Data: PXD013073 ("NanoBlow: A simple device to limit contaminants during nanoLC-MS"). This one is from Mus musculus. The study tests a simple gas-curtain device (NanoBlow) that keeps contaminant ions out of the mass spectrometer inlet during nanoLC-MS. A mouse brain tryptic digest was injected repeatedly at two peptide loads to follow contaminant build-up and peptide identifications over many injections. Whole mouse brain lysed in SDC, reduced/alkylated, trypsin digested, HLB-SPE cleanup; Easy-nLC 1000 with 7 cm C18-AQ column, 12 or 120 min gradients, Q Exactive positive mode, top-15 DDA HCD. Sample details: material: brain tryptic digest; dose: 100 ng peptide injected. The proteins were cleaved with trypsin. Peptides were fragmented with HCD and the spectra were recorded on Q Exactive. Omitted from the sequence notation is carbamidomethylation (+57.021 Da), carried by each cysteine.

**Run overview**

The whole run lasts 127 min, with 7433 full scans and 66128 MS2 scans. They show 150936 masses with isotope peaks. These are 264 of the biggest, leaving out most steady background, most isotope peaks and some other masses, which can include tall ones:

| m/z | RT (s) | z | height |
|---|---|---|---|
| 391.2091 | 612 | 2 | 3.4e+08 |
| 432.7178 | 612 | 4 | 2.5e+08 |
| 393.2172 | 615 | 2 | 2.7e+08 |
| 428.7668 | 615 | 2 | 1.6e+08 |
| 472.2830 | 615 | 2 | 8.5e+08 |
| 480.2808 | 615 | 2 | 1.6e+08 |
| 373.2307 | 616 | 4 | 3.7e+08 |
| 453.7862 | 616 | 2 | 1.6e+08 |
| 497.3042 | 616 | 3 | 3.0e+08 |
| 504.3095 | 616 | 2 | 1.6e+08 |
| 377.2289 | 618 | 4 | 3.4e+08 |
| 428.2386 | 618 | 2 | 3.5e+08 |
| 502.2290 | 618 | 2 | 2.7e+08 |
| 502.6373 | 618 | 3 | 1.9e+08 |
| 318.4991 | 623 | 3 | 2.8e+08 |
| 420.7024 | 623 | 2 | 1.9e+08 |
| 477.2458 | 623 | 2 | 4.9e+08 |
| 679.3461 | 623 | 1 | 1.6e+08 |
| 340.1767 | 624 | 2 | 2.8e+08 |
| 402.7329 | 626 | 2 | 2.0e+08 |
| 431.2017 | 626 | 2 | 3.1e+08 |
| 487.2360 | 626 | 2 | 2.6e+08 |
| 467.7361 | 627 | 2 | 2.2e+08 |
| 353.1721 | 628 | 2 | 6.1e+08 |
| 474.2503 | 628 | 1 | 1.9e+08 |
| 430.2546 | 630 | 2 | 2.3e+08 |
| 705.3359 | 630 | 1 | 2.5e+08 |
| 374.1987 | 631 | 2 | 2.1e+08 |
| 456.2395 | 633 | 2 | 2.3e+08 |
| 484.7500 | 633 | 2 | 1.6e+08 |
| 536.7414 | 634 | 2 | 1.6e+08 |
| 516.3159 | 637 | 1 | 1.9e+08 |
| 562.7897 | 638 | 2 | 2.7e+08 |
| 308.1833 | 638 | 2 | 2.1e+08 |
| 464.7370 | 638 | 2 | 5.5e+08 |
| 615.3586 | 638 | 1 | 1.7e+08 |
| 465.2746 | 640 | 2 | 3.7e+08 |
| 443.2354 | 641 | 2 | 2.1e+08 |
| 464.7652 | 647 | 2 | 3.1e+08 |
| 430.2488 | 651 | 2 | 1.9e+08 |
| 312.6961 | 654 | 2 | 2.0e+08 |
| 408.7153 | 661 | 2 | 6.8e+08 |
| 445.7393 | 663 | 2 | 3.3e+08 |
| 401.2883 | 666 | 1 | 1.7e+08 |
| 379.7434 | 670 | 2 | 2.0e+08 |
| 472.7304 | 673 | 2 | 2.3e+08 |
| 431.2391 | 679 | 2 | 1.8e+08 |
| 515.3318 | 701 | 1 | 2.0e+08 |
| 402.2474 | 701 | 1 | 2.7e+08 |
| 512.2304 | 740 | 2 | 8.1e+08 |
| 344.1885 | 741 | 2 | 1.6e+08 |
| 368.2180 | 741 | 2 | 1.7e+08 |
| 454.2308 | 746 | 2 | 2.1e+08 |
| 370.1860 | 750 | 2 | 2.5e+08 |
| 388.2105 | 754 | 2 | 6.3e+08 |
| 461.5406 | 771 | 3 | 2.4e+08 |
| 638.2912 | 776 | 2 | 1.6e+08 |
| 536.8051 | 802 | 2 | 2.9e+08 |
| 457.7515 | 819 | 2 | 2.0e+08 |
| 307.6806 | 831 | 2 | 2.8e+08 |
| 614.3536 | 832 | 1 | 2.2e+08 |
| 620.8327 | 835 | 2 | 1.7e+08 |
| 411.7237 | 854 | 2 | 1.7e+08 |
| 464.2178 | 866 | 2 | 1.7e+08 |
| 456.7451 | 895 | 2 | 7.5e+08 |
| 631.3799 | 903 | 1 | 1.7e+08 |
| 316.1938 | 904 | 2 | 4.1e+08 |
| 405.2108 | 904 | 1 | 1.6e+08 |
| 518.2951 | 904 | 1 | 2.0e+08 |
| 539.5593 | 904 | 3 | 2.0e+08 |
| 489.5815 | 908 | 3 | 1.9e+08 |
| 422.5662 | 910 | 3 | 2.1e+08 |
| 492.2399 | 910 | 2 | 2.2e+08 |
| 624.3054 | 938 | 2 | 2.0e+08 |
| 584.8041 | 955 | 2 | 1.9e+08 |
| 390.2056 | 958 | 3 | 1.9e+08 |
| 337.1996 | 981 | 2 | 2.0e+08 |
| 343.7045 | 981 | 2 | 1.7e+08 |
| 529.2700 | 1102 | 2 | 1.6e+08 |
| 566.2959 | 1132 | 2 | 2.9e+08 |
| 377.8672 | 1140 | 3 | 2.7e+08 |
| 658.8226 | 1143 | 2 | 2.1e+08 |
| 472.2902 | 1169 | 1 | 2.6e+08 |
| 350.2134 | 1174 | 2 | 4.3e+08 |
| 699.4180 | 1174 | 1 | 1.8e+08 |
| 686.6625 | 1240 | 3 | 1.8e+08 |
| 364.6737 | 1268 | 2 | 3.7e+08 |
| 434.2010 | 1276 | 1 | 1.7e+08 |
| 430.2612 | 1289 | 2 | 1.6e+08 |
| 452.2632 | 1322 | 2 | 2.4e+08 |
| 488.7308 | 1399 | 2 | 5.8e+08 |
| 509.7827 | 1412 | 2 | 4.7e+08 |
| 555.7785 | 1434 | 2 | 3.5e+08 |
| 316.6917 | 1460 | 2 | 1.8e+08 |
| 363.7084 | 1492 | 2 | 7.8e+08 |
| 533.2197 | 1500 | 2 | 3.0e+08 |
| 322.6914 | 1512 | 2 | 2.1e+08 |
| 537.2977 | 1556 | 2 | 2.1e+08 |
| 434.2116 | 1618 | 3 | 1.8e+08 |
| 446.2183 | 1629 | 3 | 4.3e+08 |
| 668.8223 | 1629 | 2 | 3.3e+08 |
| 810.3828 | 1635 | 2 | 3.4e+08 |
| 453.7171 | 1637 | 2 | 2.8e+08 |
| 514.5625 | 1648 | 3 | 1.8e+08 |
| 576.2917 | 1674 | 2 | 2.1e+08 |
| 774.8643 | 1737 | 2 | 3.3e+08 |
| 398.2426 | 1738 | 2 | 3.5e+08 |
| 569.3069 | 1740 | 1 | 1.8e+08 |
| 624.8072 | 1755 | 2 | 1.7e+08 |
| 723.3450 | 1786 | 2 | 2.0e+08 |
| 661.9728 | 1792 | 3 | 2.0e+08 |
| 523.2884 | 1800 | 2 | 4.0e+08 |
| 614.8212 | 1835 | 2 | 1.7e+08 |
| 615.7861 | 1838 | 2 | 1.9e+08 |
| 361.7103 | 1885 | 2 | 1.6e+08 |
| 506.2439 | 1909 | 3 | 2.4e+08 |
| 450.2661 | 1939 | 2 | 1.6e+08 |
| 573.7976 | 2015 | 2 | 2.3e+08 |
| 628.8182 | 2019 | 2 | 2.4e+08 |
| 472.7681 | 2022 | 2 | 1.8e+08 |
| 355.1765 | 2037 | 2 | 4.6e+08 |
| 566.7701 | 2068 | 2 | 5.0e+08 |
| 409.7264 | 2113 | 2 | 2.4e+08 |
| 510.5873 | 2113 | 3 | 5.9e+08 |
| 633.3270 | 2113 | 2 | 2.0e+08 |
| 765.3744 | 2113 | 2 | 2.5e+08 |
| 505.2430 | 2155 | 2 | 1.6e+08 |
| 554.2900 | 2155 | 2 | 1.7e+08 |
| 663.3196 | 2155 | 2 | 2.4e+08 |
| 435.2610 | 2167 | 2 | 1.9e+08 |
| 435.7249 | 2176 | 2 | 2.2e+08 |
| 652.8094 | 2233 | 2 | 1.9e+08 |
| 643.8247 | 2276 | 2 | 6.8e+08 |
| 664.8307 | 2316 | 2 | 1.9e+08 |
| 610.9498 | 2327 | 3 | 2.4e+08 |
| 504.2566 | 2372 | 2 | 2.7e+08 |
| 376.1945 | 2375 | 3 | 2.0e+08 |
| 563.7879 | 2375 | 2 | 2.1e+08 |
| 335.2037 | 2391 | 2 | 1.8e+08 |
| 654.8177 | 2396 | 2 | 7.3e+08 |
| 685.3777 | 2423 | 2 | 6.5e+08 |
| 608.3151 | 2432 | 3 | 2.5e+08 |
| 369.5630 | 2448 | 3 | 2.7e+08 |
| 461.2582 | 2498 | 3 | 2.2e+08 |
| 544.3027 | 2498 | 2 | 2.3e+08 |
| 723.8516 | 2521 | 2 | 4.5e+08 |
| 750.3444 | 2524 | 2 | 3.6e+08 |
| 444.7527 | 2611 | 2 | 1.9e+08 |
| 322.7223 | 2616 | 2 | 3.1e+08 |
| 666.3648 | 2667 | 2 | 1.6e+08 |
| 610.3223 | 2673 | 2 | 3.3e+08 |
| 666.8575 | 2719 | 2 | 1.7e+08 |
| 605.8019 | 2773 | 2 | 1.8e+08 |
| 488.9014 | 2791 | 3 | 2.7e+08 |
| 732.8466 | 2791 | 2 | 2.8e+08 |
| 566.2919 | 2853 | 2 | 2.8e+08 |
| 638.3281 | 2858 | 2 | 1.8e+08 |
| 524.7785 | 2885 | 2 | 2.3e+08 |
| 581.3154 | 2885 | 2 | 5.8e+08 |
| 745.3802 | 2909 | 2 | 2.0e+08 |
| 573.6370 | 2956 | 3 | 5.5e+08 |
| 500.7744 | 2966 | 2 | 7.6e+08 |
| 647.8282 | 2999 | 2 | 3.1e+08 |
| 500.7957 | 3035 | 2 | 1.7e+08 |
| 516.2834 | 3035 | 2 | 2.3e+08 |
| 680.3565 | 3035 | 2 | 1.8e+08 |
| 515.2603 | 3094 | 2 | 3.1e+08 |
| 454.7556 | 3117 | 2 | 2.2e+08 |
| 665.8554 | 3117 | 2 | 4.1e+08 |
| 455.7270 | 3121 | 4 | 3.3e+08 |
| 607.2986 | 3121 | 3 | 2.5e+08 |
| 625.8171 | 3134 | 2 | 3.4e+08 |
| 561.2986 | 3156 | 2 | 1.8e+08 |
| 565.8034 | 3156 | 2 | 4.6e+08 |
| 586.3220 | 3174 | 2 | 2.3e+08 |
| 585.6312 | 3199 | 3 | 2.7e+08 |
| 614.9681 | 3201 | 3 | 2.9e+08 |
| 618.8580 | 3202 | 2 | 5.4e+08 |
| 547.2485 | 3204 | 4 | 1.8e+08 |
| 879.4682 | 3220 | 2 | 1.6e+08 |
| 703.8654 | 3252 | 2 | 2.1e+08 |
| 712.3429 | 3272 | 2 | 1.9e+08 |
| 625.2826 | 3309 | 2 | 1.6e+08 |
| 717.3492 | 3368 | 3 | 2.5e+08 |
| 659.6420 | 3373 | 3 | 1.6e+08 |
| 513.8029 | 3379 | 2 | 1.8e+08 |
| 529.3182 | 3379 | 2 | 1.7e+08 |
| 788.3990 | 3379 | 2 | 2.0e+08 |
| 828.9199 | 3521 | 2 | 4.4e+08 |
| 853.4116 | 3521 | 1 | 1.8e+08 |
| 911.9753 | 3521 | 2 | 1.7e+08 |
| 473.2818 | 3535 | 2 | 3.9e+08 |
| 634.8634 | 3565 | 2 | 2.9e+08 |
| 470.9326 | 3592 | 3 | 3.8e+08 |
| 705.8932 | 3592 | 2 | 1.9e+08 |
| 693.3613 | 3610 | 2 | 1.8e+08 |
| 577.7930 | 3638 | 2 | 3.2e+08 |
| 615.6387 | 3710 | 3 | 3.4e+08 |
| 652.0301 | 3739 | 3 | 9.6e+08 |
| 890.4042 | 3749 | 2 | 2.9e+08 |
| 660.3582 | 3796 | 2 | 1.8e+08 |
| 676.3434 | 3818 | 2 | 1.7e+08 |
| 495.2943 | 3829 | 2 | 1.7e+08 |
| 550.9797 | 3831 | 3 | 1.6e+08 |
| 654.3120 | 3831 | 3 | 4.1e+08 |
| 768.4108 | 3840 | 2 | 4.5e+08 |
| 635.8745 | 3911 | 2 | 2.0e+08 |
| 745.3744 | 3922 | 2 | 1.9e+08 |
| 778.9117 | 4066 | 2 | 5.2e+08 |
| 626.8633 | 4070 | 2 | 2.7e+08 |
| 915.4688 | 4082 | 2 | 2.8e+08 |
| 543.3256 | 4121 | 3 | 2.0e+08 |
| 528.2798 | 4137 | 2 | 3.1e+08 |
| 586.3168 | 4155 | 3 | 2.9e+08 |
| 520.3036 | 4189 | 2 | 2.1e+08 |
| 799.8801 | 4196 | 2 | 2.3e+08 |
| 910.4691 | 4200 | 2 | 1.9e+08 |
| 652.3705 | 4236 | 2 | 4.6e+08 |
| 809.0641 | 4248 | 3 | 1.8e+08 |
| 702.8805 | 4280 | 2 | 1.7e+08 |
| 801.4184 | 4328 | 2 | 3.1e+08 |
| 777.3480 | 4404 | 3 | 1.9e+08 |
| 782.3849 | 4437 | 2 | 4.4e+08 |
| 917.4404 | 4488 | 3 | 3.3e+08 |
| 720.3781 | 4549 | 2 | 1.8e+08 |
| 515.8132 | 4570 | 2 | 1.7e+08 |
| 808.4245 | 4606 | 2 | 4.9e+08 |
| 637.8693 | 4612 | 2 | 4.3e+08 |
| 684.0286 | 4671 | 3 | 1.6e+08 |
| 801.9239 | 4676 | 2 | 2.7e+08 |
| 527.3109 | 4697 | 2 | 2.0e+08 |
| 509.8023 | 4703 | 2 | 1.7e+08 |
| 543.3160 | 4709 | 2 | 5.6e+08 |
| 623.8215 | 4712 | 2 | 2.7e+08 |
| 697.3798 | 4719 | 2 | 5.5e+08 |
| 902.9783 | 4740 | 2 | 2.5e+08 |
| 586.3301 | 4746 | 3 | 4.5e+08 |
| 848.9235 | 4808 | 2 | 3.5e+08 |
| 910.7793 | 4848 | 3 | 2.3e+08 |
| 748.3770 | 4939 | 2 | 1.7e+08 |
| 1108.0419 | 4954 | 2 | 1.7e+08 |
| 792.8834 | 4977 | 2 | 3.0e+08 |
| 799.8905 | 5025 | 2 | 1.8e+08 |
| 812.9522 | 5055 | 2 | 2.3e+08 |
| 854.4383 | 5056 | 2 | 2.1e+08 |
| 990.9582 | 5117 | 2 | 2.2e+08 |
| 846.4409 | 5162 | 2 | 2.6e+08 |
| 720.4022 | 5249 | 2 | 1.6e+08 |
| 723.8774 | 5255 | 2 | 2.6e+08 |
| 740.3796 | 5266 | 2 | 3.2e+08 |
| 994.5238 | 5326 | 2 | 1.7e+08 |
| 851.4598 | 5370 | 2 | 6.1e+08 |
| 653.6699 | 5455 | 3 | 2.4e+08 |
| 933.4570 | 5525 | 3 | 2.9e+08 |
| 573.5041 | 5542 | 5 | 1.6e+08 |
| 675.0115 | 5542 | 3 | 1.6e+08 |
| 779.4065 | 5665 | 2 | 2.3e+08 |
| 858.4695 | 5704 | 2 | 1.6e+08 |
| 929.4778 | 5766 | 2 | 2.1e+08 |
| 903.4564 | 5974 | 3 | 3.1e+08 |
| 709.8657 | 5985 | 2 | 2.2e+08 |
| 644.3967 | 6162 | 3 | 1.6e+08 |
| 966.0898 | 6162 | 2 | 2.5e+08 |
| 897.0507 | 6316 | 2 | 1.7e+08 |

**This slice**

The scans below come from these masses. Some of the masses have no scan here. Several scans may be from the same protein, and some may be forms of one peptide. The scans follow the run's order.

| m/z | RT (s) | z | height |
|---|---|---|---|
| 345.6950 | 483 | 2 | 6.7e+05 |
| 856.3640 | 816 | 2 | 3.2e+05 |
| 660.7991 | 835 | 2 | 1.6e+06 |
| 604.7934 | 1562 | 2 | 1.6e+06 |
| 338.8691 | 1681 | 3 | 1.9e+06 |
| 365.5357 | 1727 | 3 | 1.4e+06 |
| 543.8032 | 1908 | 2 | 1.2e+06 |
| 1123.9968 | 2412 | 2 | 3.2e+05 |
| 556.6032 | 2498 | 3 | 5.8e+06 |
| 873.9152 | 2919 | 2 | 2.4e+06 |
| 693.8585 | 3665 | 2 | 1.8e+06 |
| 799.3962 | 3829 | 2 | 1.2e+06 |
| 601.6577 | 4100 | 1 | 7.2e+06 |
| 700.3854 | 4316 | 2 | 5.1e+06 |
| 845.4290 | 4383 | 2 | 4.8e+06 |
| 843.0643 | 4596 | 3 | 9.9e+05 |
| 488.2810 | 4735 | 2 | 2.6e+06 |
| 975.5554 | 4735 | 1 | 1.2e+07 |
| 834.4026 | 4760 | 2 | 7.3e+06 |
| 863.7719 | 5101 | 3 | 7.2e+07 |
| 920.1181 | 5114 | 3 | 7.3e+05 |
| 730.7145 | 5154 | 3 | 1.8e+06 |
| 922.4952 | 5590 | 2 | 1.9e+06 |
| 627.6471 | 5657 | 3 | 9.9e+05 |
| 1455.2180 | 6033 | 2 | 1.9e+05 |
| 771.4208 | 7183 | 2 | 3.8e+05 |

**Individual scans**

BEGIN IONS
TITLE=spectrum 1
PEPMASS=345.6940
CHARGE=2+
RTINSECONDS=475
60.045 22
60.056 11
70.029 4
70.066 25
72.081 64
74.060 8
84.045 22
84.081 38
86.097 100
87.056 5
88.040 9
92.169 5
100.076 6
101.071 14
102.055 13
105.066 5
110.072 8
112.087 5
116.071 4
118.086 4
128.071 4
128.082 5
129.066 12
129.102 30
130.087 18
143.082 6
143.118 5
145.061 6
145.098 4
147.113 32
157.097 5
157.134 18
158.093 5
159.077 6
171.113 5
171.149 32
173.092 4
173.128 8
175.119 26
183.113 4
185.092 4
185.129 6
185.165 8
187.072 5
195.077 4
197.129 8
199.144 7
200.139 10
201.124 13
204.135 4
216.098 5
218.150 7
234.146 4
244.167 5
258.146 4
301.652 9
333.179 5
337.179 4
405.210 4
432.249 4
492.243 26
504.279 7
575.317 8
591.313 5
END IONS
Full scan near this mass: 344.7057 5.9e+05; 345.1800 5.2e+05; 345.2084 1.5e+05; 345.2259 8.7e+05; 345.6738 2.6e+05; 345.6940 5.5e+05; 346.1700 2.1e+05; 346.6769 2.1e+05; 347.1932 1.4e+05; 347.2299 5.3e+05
What each peak is: 147.113 y1 +K; 204.135 y2 +G; 405.210 y4 +NS; 504.279 y5 +V; 591.313 y6 +S; 129.102 y1-H2O; 130.087 y1-NH3; 337.179 parent-NH3++; 60.045 imm S; 72.081 imm V; 84.081 imm K-NH3; 87.056 imm N
Best candidate: VSVNSGK
Estimated probability: 70%
Alternatives: VSGNVSK (prob. 15%)
The evidence is split between these peptides.
Protein: Alpha-protein kinase 1 (Alpk1, Q9CXB8), if the peptide is right

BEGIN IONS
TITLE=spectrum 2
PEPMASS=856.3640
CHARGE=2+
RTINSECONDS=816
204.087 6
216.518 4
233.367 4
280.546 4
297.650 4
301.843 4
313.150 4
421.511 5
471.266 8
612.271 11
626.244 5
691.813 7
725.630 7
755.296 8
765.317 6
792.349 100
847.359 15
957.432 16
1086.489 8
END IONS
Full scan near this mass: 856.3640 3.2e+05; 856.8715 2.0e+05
What each peak is: 471.266 y5; 957.432 y11; 1086.489 y12 +E; 612.271 y13++ +H; 626.244 b7; 755.296 b8 +E; 847.359 parent-H2O++
Best candidate: SAGDASHEGGGAEDAAGPR
Estimated probability: 60%
Protein: Formin-2 (Fmn2, Q9JL04), if the peptide is right

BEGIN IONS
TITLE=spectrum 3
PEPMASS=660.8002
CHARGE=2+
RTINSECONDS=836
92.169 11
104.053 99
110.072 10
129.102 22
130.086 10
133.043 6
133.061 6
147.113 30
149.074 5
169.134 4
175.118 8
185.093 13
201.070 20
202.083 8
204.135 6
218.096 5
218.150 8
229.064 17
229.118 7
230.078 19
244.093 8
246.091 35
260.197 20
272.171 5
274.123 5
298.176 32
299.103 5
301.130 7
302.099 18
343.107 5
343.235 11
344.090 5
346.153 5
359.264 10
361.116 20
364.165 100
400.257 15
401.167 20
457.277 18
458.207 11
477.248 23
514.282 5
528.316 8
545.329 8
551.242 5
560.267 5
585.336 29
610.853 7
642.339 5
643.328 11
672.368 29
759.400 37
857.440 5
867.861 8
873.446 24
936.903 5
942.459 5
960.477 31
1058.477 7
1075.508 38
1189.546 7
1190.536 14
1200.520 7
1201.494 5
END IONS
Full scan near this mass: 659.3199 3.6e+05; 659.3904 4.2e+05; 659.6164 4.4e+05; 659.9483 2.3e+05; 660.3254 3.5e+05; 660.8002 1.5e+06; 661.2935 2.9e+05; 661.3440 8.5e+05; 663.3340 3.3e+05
What each peak is: 147.113 y1 +K; 343.235 y3 +PV; 400.257 y4 +G; 457.277 y5 +G; 528.316 y6 +A; 585.336 y7 +G; 672.368 y8 +S; 759.400 y9 +S; 873.446 y10 +N; 960.477 y11 +S; 1075.508 y12 +D; 1189.546 y13 +N; 246.091 b2 +MN; 361.116 b3 +D; 129.102 y1-H2O; 130.086 y1-NH3; 942.459 y11-H2O; 1058.477 y12-NH3; 229.064 b2-NH3; 343.107 b3-H2O; 344.090 b3-NH3; 218.096 a2; 202.083 internal-SN; 230.078 internal-ND; 104.053 imm M
Best candidate: MNDSNSSGAGGPVK
Estimated probability: 99%
Protein: Ras-related protein Rab-8B (Rab8b, P61028)

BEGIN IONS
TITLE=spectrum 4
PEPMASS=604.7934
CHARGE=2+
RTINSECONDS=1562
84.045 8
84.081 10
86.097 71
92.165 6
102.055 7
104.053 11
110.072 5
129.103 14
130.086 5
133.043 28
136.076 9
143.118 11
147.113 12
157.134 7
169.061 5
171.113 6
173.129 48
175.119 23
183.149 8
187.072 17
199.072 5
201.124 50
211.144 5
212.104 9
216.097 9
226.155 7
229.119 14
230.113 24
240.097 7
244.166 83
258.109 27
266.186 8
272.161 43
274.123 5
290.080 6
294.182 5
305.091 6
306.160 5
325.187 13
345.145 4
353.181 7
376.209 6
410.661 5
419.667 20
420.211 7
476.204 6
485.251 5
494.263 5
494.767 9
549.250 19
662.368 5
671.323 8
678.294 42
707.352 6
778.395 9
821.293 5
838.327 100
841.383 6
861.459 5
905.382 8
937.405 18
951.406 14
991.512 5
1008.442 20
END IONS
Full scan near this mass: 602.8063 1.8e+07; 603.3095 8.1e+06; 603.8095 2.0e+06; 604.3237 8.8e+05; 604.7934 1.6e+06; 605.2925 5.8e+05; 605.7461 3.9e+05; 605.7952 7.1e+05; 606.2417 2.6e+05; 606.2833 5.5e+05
What each peak is: 175.119 y1 +R; 419.667 y7++; 937.405 y8 +V; 1008.442 y9 +A; 201.124 b2 +SL; 272.161 b3 +A; 173.129 a2; 244.166 a3; 143.118 internal-AV-CO; 171.113 internal-AV; 290.080 internal-CE; 84.045 imm E-H2O; 86.097 imm L/I; 102.055 imm E; 133.043 imm C(cam)
Best candidate: SLAVCEESSAR
Estimated probability: 90%
Protein: Isoform 2 of cAMP-regulated phosphoprotein 21 (Arpp21, Q9DCB4-2) (or a close relative)

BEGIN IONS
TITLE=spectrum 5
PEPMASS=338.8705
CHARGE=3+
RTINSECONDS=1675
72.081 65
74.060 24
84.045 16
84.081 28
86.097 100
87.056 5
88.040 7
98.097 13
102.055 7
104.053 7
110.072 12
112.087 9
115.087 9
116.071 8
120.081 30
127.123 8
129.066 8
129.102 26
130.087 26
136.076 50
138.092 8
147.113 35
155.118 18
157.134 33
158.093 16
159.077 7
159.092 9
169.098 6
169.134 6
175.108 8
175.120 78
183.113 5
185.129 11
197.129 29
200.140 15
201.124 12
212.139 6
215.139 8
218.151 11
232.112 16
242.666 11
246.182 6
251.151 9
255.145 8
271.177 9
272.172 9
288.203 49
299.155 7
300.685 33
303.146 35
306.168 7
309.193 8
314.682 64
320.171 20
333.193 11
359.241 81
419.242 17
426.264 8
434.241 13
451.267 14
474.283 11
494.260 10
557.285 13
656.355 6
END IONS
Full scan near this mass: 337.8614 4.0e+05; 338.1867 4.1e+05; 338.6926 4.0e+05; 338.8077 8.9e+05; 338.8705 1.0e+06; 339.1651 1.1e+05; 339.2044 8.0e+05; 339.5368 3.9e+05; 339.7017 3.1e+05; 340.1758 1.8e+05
What each peak is: 175.120 y1 +R; 288.203 y2 +I; 359.241 y3 +A; 557.285 b5; 656.355 b6 +V; 158.093 y1-NH3; 271.177 y2-NH3; 333.193 parent-NH3+++; 72.081 imm V; 84.045 imm Q-NH3; 86.097 imm L/I; 88.040 imm D; 112.087 imm R-NH3
Best candidate: QILSDVAIR
Estimated probability: 95%
Protein: a variant or close relative of Unconventional myosin-Va (Myo5a, Q99104)

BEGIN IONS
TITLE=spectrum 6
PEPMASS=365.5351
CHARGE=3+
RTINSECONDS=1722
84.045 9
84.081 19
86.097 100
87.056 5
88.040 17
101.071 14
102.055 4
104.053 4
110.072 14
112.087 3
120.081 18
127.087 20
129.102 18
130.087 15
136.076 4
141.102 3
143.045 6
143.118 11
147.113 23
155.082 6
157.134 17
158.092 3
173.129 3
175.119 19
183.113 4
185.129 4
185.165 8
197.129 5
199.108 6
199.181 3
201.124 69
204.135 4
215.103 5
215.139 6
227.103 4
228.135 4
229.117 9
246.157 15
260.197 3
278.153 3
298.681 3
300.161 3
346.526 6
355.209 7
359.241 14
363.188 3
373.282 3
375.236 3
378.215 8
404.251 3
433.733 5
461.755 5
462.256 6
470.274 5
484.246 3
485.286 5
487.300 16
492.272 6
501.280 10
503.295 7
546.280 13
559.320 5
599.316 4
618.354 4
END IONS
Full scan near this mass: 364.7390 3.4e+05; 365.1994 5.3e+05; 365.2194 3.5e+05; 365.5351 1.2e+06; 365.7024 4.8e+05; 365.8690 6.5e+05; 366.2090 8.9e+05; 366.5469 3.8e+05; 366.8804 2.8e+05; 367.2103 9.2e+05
What each peak is: 147.113 y1 +K; 363.188 y3 +SE; 462.256 y4 +V; 599.316 y5 +H; 300.161 y5++; 346.526 y9+++; 155.082 b2 +GP; 129.102 y1-H2O; 130.087 y1-NH3; 461.755 y8-H2O++; 127.087 a2; 84.045 imm E-H2O; 84.081 imm K-NH3; 86.097 imm L/I; 102.055 imm E; 110.072 imm H
Best candidate: GPELVHVSEK
Estimated probability: 99%
Protein: Disks large homolog 2 (Dlg2, Q91XM9) (or a close relative)

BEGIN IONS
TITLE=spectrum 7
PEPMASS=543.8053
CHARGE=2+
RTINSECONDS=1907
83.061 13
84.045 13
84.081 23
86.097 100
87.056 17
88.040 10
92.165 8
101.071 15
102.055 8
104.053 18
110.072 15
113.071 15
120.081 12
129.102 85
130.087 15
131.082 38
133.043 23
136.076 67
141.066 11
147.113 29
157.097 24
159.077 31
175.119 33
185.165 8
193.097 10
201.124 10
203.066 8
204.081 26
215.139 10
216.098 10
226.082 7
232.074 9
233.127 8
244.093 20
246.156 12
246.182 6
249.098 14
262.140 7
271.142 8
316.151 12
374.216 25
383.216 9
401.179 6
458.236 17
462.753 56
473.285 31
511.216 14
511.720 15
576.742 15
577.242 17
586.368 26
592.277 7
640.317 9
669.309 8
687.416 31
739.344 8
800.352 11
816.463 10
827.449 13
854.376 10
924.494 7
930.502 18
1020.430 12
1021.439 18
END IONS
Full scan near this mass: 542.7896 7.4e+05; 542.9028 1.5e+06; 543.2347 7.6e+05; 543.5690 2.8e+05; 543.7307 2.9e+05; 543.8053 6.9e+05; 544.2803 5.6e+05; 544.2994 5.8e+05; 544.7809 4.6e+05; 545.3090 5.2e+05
What each peak is: 175.119 y1 +R; 374.216 y3 +AQ; 473.285 y4 +V; 586.368 y5 +L; 687.416 y6 +T; 816.463 y7 +E; 930.502 y8 +N; 157.097 b2 +GV; 271.142 b3 +N; 129.102 a2; 84.045 imm E-H2O; 86.097 imm L/I; 87.056 imm N; 101.071 imm Q; 102.055 imm E
Best candidate: GVNETLVAQR
Estimated probability: 99%
Protein: RAB11-binding protein RELCH (Relch, Q148V7)

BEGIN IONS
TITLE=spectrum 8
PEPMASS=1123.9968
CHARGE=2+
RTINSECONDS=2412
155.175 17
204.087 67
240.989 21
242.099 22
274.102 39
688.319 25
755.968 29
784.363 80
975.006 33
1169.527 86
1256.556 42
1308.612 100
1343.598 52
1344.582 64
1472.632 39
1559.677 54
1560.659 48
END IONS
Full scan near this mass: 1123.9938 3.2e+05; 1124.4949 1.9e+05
What each peak is: 784.363 y7; 1169.527 y11; 1256.556 y12 +S; 1343.598 y13 +S; 1472.632 y14 +E; 1559.677 y15 +S; 274.102 b3 +SAD; 688.319 b7; 1560.659 b16
Best candidate: SADVDSLSESSPNSSPGPCPEK
Estimated probability: 90%
Protein: Adropin (Enho, Q8K1D8)

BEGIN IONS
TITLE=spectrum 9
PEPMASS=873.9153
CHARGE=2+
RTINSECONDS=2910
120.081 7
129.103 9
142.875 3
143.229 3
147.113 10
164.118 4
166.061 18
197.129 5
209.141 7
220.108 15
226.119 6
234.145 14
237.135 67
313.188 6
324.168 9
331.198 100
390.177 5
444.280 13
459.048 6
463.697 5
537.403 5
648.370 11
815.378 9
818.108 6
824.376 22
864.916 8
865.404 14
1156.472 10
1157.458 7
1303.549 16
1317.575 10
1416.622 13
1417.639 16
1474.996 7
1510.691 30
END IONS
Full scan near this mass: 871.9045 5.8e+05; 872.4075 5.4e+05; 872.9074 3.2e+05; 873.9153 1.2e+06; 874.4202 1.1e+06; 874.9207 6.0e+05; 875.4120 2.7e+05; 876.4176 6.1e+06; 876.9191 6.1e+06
What each peak is: 147.113 y1 +K; 234.145 y2 +S; 331.198 y3 +P; 444.280 y4 +I; 648.370 y6 +GF; 1510.691 y14; 824.376 y15++ +H; 237.135 b2 +VH; 324.168 b3 +S; 1156.472 b11; 1303.549 b12 +F; 1416.622 b13 +I; 129.103 y1-H2O; 313.188 y3-H2O; 815.378 y15-H2O++; 209.141 a2; 864.916 parent-H2O++; 865.404 parent-NH3++; 120.081 imm F
Best candidate: VHSDSETDDIGFIPSK
Estimated probability: 99%
Protein: Disks large homolog 4 (Dlg4, Q62108)

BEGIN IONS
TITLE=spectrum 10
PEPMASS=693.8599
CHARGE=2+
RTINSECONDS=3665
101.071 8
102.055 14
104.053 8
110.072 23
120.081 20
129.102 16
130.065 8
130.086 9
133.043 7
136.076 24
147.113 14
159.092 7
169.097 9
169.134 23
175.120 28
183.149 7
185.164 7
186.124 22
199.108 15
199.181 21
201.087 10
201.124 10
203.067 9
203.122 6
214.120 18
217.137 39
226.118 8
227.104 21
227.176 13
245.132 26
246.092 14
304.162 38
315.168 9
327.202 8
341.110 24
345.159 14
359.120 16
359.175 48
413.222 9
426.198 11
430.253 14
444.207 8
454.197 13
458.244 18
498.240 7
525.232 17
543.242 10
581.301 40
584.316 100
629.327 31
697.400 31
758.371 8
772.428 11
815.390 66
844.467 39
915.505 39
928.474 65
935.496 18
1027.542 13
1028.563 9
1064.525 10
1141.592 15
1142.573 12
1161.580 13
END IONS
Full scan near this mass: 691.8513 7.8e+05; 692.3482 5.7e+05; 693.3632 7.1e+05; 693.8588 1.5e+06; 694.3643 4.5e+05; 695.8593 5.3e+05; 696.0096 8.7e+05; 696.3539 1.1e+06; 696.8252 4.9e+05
What each peak is: 175.120 y1 +R; 584.316 y5; 697.400 y6 +I; 844.467 y7 +F; 915.505 y8 +A; 359.120 b4; 543.242 b6 +IA; 341.110 b4-H2O; 454.197 b5-H2O; 525.232 b6-H2O; 102.055 a1; 101.071 imm Q; 120.081 imm F
Best candidate: EGGDIAFIPSPQR
Estimated probability: 99%
Protein: Voltage-dependent L-type calcium channel subunit beta-3 (Cacnb3, P54285)
Looks chimeric with: IMNVIGEPIDER, 2+, precursor 693.36. Ions: 245.132 b2; 304.162 y2; 359.175 b3; 458.244 b4; 629.327 y5; 758.371 y6; 815.390 y7; 928.474 y8; 1027.542 y9; 1141.592 y10

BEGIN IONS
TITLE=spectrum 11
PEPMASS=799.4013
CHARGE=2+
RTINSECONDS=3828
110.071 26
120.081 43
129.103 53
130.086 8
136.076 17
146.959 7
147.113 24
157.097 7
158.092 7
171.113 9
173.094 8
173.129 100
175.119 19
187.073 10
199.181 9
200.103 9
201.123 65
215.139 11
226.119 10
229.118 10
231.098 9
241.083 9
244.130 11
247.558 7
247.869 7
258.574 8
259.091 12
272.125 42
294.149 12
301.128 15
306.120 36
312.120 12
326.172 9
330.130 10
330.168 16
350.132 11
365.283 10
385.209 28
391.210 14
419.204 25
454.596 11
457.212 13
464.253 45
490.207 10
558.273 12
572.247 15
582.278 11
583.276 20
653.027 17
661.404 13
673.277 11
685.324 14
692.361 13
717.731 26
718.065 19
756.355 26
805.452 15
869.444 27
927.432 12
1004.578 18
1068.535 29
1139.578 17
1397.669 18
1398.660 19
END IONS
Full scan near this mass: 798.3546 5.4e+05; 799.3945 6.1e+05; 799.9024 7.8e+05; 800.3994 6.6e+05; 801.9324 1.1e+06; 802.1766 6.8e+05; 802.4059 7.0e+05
What each peak is: 147.113 y1 +K; 294.149 y2 +M[Oxidation]; 457.212 y3 +Y; 685.324 y5 +LD; 756.355 y6 +A; 869.444 y7 +L; 1068.535 y9 +AQ; 1139.578 y10 +A; 1397.669 y12 +EE; 201.123 b2 +TV; 330.168 b3 +E; 129.103 y1-H2O; 130.086 y1-NH3; 692.361 y6-CH4SO; 805.452 y7-CH4SO; 583.276 b6-H2O; 173.129 a2; 272.125 internal-EAA; 312.120 internal-EEA-H2O; 330.130 internal-EEA; 136.076 imm Y
Best candidate: TVEEAAQLALDYM[Oxidation]K
Estimated probability: 99%
Protein: Isoaspartyl peptidase/L-asparaginase (Asrgl1, Q8C0M9)

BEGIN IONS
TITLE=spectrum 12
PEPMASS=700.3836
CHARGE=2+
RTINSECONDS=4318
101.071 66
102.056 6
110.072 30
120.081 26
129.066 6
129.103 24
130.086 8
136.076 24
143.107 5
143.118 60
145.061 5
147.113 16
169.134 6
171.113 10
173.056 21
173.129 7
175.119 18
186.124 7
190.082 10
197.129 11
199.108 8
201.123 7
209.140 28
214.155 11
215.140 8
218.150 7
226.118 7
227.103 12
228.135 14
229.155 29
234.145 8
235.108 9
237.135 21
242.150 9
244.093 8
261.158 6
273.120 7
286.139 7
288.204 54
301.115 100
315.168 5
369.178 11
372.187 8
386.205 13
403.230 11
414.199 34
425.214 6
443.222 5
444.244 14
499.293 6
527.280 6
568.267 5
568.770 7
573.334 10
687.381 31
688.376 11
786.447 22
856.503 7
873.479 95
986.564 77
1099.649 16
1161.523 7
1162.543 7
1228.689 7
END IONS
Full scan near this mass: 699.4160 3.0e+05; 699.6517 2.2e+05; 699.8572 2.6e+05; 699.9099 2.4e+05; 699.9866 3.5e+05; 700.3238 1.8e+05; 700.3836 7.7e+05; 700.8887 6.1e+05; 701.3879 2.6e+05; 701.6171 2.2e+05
What each peak is: 175.119 y1 +R; 288.204 y2 +L; 403.230 y3 +D; 573.334 y5 +GI; 687.381 y6 +N; 786.447 y7 +V; 873.479 y8 +S; 986.564 y9 +L; 1099.649 y10 +I; 173.056 b2 +GD; 301.115 b3 +Q; 414.199 b4 +I; 527.280 b5 +L; 386.205 y3-NH3; 499.293 y4-NH3; 145.061 a2; 273.120 a3; 143.118 internal-GI-CO; 171.113 internal-GI; 173.129 internal-LS-CO; 201.123 internal-LS; 214.155 internal-QI-CO; 242.150 internal-QI; 244.093 internal-DQ; 286.139 internal-GID; 101.071 imm Q
Best candidate: GDQILSVNGIDLR
Estimated probability: 99%
Protein: Disks large homolog 2 (Dlg2, Q91XM9)

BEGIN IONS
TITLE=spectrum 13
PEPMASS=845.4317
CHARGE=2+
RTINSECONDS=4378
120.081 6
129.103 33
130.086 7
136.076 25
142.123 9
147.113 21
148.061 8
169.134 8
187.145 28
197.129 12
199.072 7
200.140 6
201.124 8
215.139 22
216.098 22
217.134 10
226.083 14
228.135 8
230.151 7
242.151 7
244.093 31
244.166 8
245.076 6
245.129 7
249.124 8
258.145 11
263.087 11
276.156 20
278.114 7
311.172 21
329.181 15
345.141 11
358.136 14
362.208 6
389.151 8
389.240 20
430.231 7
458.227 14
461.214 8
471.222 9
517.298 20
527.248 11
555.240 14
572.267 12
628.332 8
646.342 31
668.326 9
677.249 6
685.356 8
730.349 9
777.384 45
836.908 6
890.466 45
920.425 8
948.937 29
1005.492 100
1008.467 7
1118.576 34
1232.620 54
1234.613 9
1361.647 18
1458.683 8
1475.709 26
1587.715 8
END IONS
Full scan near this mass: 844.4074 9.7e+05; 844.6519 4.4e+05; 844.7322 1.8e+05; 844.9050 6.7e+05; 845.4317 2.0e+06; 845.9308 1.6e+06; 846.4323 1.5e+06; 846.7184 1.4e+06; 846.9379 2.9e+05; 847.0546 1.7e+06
What each peak is: 147.113 y1 +K; 276.156 y2 +E; 389.240 y3 +L; 517.298 y4 +Q; 646.342 y5 +E; 777.384 y6 +M; 890.466 y7 +L; 1005.492 y8 +D; 1118.576 y9 +L; 1232.620 y10 +N; 1475.709 y12 +NE; 215.139 b2 +LT; 329.181 b3 +N; 458.227 b4 +E; 572.267 b5 +N; 685.356 b6 +L; 129.103 y1-H2O; 130.086 y1-NH3; 258.145 y2-H2O; 628.332 y5-H2O; 1458.683 y12-NH3; 197.129 b2-H2O; 311.172 b3-H2O; 555.240 b5-NH3; 668.326 b6-NH3; 187.145 a2; 430.231 a4; 836.908 parent-NH3++; 200.140 internal-NL-CO; 216.098 internal-TN; 226.083 internal-NE-H2O; 228.135 internal-NL; 242.151 internal-QL; 244.093 internal-NE; 345.141 internal-TNE; 358.136 internal-NEN; 389.151 internal-MEQ; 471.222 internal-NENL
Best candidate: LTNENLDLMEQLEK
Estimated probability: 99%
Protein: a variant or close relative of Unconventional myosin-Va (Myo5a, Q99104)

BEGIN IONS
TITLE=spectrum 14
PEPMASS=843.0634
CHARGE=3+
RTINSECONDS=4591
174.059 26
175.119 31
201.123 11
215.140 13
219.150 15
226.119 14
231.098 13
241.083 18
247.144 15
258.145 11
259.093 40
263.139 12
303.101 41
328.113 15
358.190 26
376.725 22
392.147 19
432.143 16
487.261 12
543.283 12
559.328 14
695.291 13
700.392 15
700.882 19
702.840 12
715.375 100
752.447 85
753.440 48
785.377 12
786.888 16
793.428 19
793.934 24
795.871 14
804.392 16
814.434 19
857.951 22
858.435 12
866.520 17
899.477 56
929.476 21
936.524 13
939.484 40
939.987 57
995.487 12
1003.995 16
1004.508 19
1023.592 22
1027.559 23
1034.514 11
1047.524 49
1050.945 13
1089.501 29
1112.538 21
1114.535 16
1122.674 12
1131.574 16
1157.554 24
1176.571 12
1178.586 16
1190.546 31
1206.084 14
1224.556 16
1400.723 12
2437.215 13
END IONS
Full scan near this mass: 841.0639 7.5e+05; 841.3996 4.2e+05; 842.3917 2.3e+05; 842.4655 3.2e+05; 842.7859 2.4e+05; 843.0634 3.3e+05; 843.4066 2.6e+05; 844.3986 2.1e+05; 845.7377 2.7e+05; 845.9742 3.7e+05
What each peak is: 175.119 y1 +R; 715.375 y6; 358.190 y6++; 814.434 y7 +V; 929.476 y8 +D; 1089.501 y9 +C; 1190.546 y10 +T
Best candidate: FKYPNTACELLTCDVPQISDR
Estimated probability: 90%
Protein: Serine/threonine-protein phosphatase 6 regulatory subunit 2 (Ppp6r2, Q8R3Q2)

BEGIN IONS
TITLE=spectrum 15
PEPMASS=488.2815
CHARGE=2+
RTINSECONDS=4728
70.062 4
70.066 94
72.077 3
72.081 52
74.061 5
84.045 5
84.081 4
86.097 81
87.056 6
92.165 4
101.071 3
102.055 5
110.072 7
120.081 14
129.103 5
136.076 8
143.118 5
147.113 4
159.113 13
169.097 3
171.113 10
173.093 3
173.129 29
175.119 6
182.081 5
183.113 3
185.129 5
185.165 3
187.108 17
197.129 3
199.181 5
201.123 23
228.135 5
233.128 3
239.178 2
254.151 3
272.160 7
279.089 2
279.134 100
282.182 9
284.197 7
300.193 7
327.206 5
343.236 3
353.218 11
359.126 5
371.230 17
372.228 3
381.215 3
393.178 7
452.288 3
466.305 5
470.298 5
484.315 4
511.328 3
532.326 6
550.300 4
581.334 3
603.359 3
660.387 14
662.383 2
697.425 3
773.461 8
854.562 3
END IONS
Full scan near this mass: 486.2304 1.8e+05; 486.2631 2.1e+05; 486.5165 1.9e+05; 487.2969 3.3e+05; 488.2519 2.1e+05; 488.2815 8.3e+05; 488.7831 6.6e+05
What each peak is: 182.081 y1 +Y; 279.134 y2 +P; 393.178 y3 +N; 187.108 b2 +VS; 300.193 b3 +L; 371.230 b4 +A; 470.298 b5 +V; 697.425 b7 +LN; 169.097 b2-H2O; 282.182 b3-H2O; 353.218 b4-H2O; 452.288 b5-H2O; 159.113 a2; 343.236 a4; 143.118 internal-AV-CO; 171.113 internal-AV; 173.129 internal-SL-CO; 183.113 internal-SL-H2O; 185.129 internal-LA; 201.123 internal-SL; 228.135 internal-LN; 254.151 internal-SLA-H2O; 272.160 internal-SLA; 284.197 internal-LAV; 327.206 internal-VLN; 70.066 imm P; 72.081 imm V; 86.097 imm L/I; 87.056 imm N; 136.076 imm Y
Best candidate: VSLAVLNPY
Estimated probability: 99%
Protein: ATP synthase peripheral stalk subunit OSCP, mitochondrial (Atp5po, Q9DB20)

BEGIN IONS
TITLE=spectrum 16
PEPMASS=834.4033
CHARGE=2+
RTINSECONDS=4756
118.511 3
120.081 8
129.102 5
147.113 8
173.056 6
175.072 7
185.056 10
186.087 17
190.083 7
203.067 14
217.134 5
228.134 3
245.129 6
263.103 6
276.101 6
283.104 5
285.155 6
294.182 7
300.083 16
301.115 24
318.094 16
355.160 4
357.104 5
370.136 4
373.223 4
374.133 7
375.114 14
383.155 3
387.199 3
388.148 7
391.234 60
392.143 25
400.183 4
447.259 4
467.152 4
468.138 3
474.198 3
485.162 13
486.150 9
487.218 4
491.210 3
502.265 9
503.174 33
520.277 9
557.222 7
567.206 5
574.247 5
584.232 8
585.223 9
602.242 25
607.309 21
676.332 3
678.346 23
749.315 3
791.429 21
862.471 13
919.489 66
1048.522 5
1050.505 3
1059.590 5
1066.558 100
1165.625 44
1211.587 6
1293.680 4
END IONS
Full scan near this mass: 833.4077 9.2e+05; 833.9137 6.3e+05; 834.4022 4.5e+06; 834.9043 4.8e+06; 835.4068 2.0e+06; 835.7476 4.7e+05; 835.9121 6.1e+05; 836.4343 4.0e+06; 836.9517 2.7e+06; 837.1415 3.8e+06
What each peak is: 147.113 y1 +K; 294.182 y2 +F; 391.234 y3 +P; 520.277 y4 +E; 607.309 y5 +S; 678.346 y6 +A; 791.429 y7 +L; 862.471 y8 +A; 919.489 y9 +G; 1066.558 y10 +F; 1165.625 y11 +V; 1293.680 y12 +Q; 203.067 b2 +DS; 318.094 b3 +D; 375.114 b4 +G; 503.174 b5 +Q; 602.242 b6 +V; 749.315 b7 +F; 129.102 y1-H2O; 373.223 y3-H2O; 502.265 y4-H2O; 185.056 b2-H2O; 300.083 b3-H2O; 357.104 b4-H2O; 485.162 b5-H2O; 486.150 b5-NH3; 584.232 b6-H2O; 175.072 a2; 574.247 a6; 173.056 internal-DG; 186.087 internal-GQ; 217.134 internal-PF-CO; 228.134 internal-QV; 245.129 internal-PF; 285.155 internal-GQV; 301.115 internal-DGQ; 388.148 internal-SDGQ; 400.183 internal-DGQV; 120.081 imm F
Best candidate: DSDGQVFGALASEPFK
Estimated probability: 99%
Protein: Oxidation resistance protein 1 (Oxr1, Q4KMM3)

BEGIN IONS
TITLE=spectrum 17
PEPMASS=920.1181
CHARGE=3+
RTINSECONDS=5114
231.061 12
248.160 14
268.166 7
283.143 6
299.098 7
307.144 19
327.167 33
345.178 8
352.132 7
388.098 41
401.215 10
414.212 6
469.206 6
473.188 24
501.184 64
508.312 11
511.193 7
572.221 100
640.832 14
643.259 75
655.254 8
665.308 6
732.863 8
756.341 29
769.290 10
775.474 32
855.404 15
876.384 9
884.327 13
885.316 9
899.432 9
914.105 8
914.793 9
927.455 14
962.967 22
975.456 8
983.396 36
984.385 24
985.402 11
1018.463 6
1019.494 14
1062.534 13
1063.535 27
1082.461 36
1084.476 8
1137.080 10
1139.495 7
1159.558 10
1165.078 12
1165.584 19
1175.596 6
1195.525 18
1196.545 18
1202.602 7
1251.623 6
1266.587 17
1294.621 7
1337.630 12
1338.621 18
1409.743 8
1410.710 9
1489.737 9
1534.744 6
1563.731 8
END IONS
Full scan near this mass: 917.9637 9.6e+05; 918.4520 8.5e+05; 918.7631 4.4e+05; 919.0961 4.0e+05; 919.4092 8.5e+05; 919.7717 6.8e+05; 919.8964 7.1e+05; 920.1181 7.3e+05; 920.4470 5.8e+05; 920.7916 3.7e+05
What each peak is: 248.160 y2 +TK; 508.312 y4 +FI; 775.474 y7 +PGI; 1062.534 y10 +GDD; 1409.743 y13 +PHI; 927.455 y18++; 962.967 y19++ +A; 1165.078 y23++; 299.098 b4-H2O; 469.206 b6-H2O; 914.105 parent-H2O+++; 1165.584 y23++ isotope
Best candidate: GN[Deamidated]SGLGFSIAGGTDNPHIGDDPGIFITK
Estimated probability: 85%
Protein: Disks large homolog 2 (Dlg2, Q91XM9)

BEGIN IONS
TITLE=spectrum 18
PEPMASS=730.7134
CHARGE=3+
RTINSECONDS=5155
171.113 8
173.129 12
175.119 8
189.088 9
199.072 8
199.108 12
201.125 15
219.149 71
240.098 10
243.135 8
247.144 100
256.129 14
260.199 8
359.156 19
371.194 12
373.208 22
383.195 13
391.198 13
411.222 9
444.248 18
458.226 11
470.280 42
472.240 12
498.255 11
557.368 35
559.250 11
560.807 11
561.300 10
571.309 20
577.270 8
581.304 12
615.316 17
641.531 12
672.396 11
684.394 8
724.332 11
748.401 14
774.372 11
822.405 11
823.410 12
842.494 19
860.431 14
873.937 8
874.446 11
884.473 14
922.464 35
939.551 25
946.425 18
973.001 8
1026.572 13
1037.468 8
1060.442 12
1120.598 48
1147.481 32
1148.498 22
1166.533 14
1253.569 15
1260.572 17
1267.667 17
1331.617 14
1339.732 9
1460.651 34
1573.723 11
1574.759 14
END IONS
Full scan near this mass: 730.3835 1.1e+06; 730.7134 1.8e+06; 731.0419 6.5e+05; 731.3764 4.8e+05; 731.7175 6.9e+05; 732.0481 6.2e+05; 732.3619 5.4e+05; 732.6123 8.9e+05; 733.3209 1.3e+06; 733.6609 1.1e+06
What each peak is: 373.208 y3 +PEK; 444.248 y4 +A; 581.304 y5 +H; 1120.598 y10; 560.807 y10++; 1267.667 y11 +F; 823.410 y15++; 873.937 y16++ +T; 615.316 y17+++ +P; 247.144 b2 +VF; 922.464 b9; 219.149 a2; 256.129 internal-PTG; 874.446 y16++ isotope
Best candidate: VFVPTGYSAFPSEILHAPEK at M+1
Estimated probability: 90%

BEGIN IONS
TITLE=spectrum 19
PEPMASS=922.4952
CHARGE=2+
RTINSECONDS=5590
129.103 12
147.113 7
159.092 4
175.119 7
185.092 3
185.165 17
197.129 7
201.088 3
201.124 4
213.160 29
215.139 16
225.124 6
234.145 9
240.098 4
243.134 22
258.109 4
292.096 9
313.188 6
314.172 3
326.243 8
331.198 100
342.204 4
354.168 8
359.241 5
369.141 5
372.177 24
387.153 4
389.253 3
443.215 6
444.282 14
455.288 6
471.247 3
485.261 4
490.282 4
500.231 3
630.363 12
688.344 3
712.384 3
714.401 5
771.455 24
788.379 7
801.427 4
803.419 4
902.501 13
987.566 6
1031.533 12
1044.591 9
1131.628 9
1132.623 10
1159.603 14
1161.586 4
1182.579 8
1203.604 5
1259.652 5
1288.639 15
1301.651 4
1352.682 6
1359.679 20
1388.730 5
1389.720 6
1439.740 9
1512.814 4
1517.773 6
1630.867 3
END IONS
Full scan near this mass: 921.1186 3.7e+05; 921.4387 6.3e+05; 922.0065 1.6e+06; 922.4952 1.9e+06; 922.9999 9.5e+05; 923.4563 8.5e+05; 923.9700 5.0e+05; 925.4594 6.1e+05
What each peak is: 147.113 y1 +K; 234.145 y2 +S; 331.198 y3 +P; 444.282 y4 +I; 630.363 y5 +W; 987.566 y8 +PFI; 1044.591 y9 +G; 1131.628 y10 +S; 1388.730 y12 +EQ; 1517.773 y13 +E; 1630.867 y14 +I; 213.160 b2 +LV; 326.243 b3 +I; 455.288 b4 +E; 712.384 b6 +EQ; 1512.814 b13; 129.103 y1-H2O; 313.188 y3-H2O; 314.172 y3-NH3; 185.165 a2; 185.092 internal-PS; 215.139 internal-IE-CO; 225.124 internal-IE-H2O; 240.098 internal-EQ-H2O; 243.134 internal-IE; 258.109 internal-EQ; 342.204 internal-VIE; 354.168 internal-IEE-H2O; 369.141 internal-EEQ-H2O; 372.177 internal-IEE; 387.153 internal-EEQ; 471.247 internal-VIEE; 159.092 imm W; 1132.623 y10 isotope
Best candidate: LVIEEQSGPFIWIPSK at M+1
Estimated probability: 90%
Protein: Disks large homolog 2 (Dlg2, Q91XM9)

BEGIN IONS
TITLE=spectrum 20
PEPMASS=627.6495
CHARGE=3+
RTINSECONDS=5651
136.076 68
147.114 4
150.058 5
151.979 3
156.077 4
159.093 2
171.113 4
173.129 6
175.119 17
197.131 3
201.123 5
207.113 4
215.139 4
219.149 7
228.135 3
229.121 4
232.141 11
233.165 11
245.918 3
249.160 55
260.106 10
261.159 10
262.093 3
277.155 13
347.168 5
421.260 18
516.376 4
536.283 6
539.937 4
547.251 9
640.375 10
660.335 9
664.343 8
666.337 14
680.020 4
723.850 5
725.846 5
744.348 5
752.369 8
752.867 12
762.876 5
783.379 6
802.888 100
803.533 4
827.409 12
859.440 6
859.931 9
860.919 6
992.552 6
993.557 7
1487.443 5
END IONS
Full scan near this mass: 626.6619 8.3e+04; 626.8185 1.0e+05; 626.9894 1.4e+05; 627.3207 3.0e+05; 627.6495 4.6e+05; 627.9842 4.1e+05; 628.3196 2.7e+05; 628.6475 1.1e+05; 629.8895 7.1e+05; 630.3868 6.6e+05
What each peak is: 175.119 y1 +R; 421.260 y3 +FV; 536.283 y4 +D; 664.343 y5 +Q; 827.409 y6 +Y; 723.850 y12++; 752.369 y13++ +G; 802.888 y14++ +T; 859.440 y15++ +I; 277.155 b2 +YI; 249.160 a2; 171.113 internal-LG; 197.131 internal-IT-H2O; 215.139 internal-IT; 136.076 imm Y; 752.867 y13++ isotope
Best candidate: YITGDQLGALYQDFVR with a sodium ion in place of a proton (+21.982 Da); the site is not settled
Estimated probability: 90%
Protein: Gamma-enolase (Eno2, P17183)

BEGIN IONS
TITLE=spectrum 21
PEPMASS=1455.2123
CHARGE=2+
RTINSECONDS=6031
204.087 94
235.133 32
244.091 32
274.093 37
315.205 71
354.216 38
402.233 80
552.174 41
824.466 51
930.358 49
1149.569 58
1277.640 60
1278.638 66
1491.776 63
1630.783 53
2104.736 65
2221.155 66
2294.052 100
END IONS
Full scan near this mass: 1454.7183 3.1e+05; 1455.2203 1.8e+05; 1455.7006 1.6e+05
What each peak is: 315.205 y3 +PAK; 402.233 y4 +S; 1277.640 y12; 1491.776 y14 +TI; 2294.052 y21; 824.466 b8; 1630.783 b15; 1278.638 y12 isotope
Best candidate: SLVQDAPLSDCTETIEGLAEQTFSPAK at M+2
Estimated probability: 60%
Protein: Alpha-adducin (Add1, E9Q1K3), if the peptide is right

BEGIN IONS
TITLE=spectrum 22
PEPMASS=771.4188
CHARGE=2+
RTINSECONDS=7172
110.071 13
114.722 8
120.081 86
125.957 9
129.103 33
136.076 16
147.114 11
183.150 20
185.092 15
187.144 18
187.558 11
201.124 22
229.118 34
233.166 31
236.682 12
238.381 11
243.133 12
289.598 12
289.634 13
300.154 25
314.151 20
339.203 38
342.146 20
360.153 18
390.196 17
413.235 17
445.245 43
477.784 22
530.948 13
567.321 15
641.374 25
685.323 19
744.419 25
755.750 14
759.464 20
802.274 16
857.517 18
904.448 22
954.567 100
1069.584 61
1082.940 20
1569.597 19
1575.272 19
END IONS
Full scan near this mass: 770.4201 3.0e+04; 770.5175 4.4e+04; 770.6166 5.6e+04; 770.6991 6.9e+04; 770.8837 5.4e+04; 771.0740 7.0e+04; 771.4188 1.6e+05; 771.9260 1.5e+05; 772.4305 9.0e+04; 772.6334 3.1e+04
What each peak is: 147.114 y1 +K; 390.196 y3 +QD; 744.419 y6 +QLL; 857.517 y7 +L; 954.567 y8 +P; 477.784 y8++; 1069.584 y9 +D; 360.153 b3 +[Gln->pyro-Glu]-QTF; 685.323 b6 +IDP; 129.103 y1-H2O; 342.146 b3-H2O; 185.092 a2; 201.124 internal-ID-CO; 229.118 internal-ID; 339.203 internal-PLQ; 120.081 imm F
Best candidate: [Gln->pyro-Glu]-QTFIDPLQLLQDK
Estimated probability: 99%
Protein: SH3-domain GRB2-like 3 (Sh3gl3, A0A0R4J0B8)

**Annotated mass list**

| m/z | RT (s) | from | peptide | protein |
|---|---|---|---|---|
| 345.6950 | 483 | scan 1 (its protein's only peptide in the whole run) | VSVNSGK (uncertain) | Alpk1, if the peptide is right (rests on one peptide) |
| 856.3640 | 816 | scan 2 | SAGDASHEGGGAEDAAGPR (uncertain) | Fmn2, if the peptide is right |
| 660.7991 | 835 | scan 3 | MNDSNSSGAGGPVK | Rab8b |
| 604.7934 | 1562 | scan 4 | SLAVCEESSAR | Arpp21 (or a close relative) |
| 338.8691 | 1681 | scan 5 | QILSDVAIR | a variant or close relative of Myo5a |
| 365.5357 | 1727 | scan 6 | GPELVHVSEK | Dlg2 (or a close relative) |
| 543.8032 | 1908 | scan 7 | GVNETLVAQR | Relch |
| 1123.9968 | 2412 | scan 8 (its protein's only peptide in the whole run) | SADVDSLSESSPNSSPGPCPEK | Enho (rests on one peptide) |
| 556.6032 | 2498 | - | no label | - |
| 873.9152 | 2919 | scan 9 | VHSDSETDDIGFIPSK | Dlg4 |
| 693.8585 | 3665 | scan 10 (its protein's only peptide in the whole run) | EGGDIAFIPSPQR | Cacnb3 (rests on one peptide) |
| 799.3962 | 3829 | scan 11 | TVEEAAQLALDYM[Oxidation]K | Asrgl1 |
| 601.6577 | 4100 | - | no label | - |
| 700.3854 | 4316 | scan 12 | GDQILSVNGIDLR | Dlg2 |
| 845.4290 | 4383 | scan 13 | LTNENLDLMEQLEK | a variant or close relative of Myo5a |
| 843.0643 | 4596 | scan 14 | FKYPNTACELLTCDVPQISDR | Ppp6r2 |
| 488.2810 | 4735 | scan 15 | VSLAVLNPY | Atp5po |
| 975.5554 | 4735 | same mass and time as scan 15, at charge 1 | VSLAVLNPY | Atp5po |
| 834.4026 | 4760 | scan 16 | DSDGQVFGALASEPFK | Oxr1 |
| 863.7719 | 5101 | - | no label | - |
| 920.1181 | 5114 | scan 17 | GN[Deamidated]SGLGFSIAGGTDNPHIGDDPGIFITK | Dlg2 |
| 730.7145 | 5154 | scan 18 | VFVPTGYSAFPSEILHAPEK at M+1 | - |
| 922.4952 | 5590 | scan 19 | LVIEEQSGPFIWIPSK at M+1 | Dlg2 |
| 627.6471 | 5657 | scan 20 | YITGDQLGALYQDFVR with a sodium ion in place of a proton (+21.982 Da); the site is not settled | Eno2 |
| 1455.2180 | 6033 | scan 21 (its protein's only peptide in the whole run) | SLVQDAPLSDCTETIEGLAEQTFSPAK at M+2 (uncertain) | Add1, if the peptide is right (rests on one peptide) |
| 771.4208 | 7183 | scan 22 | [Gln->pyro-Glu]-QTFIDPLQLLQDK | Sh3gl3 |

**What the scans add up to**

- Scans 5 and 13: 2 peptides of Unconventional myosin-Va (Myo5a, Q99104) or of its close relatives.
- Scans 6, 12, 17 and 19: 4 peptides of Disks large homolog 2 (Dlg2, Q91XM9). These scans cover residues 38-47, 104-131, 464-476 and 834-849 of its 852 residues. 1 of the peptides could also come from a close relative.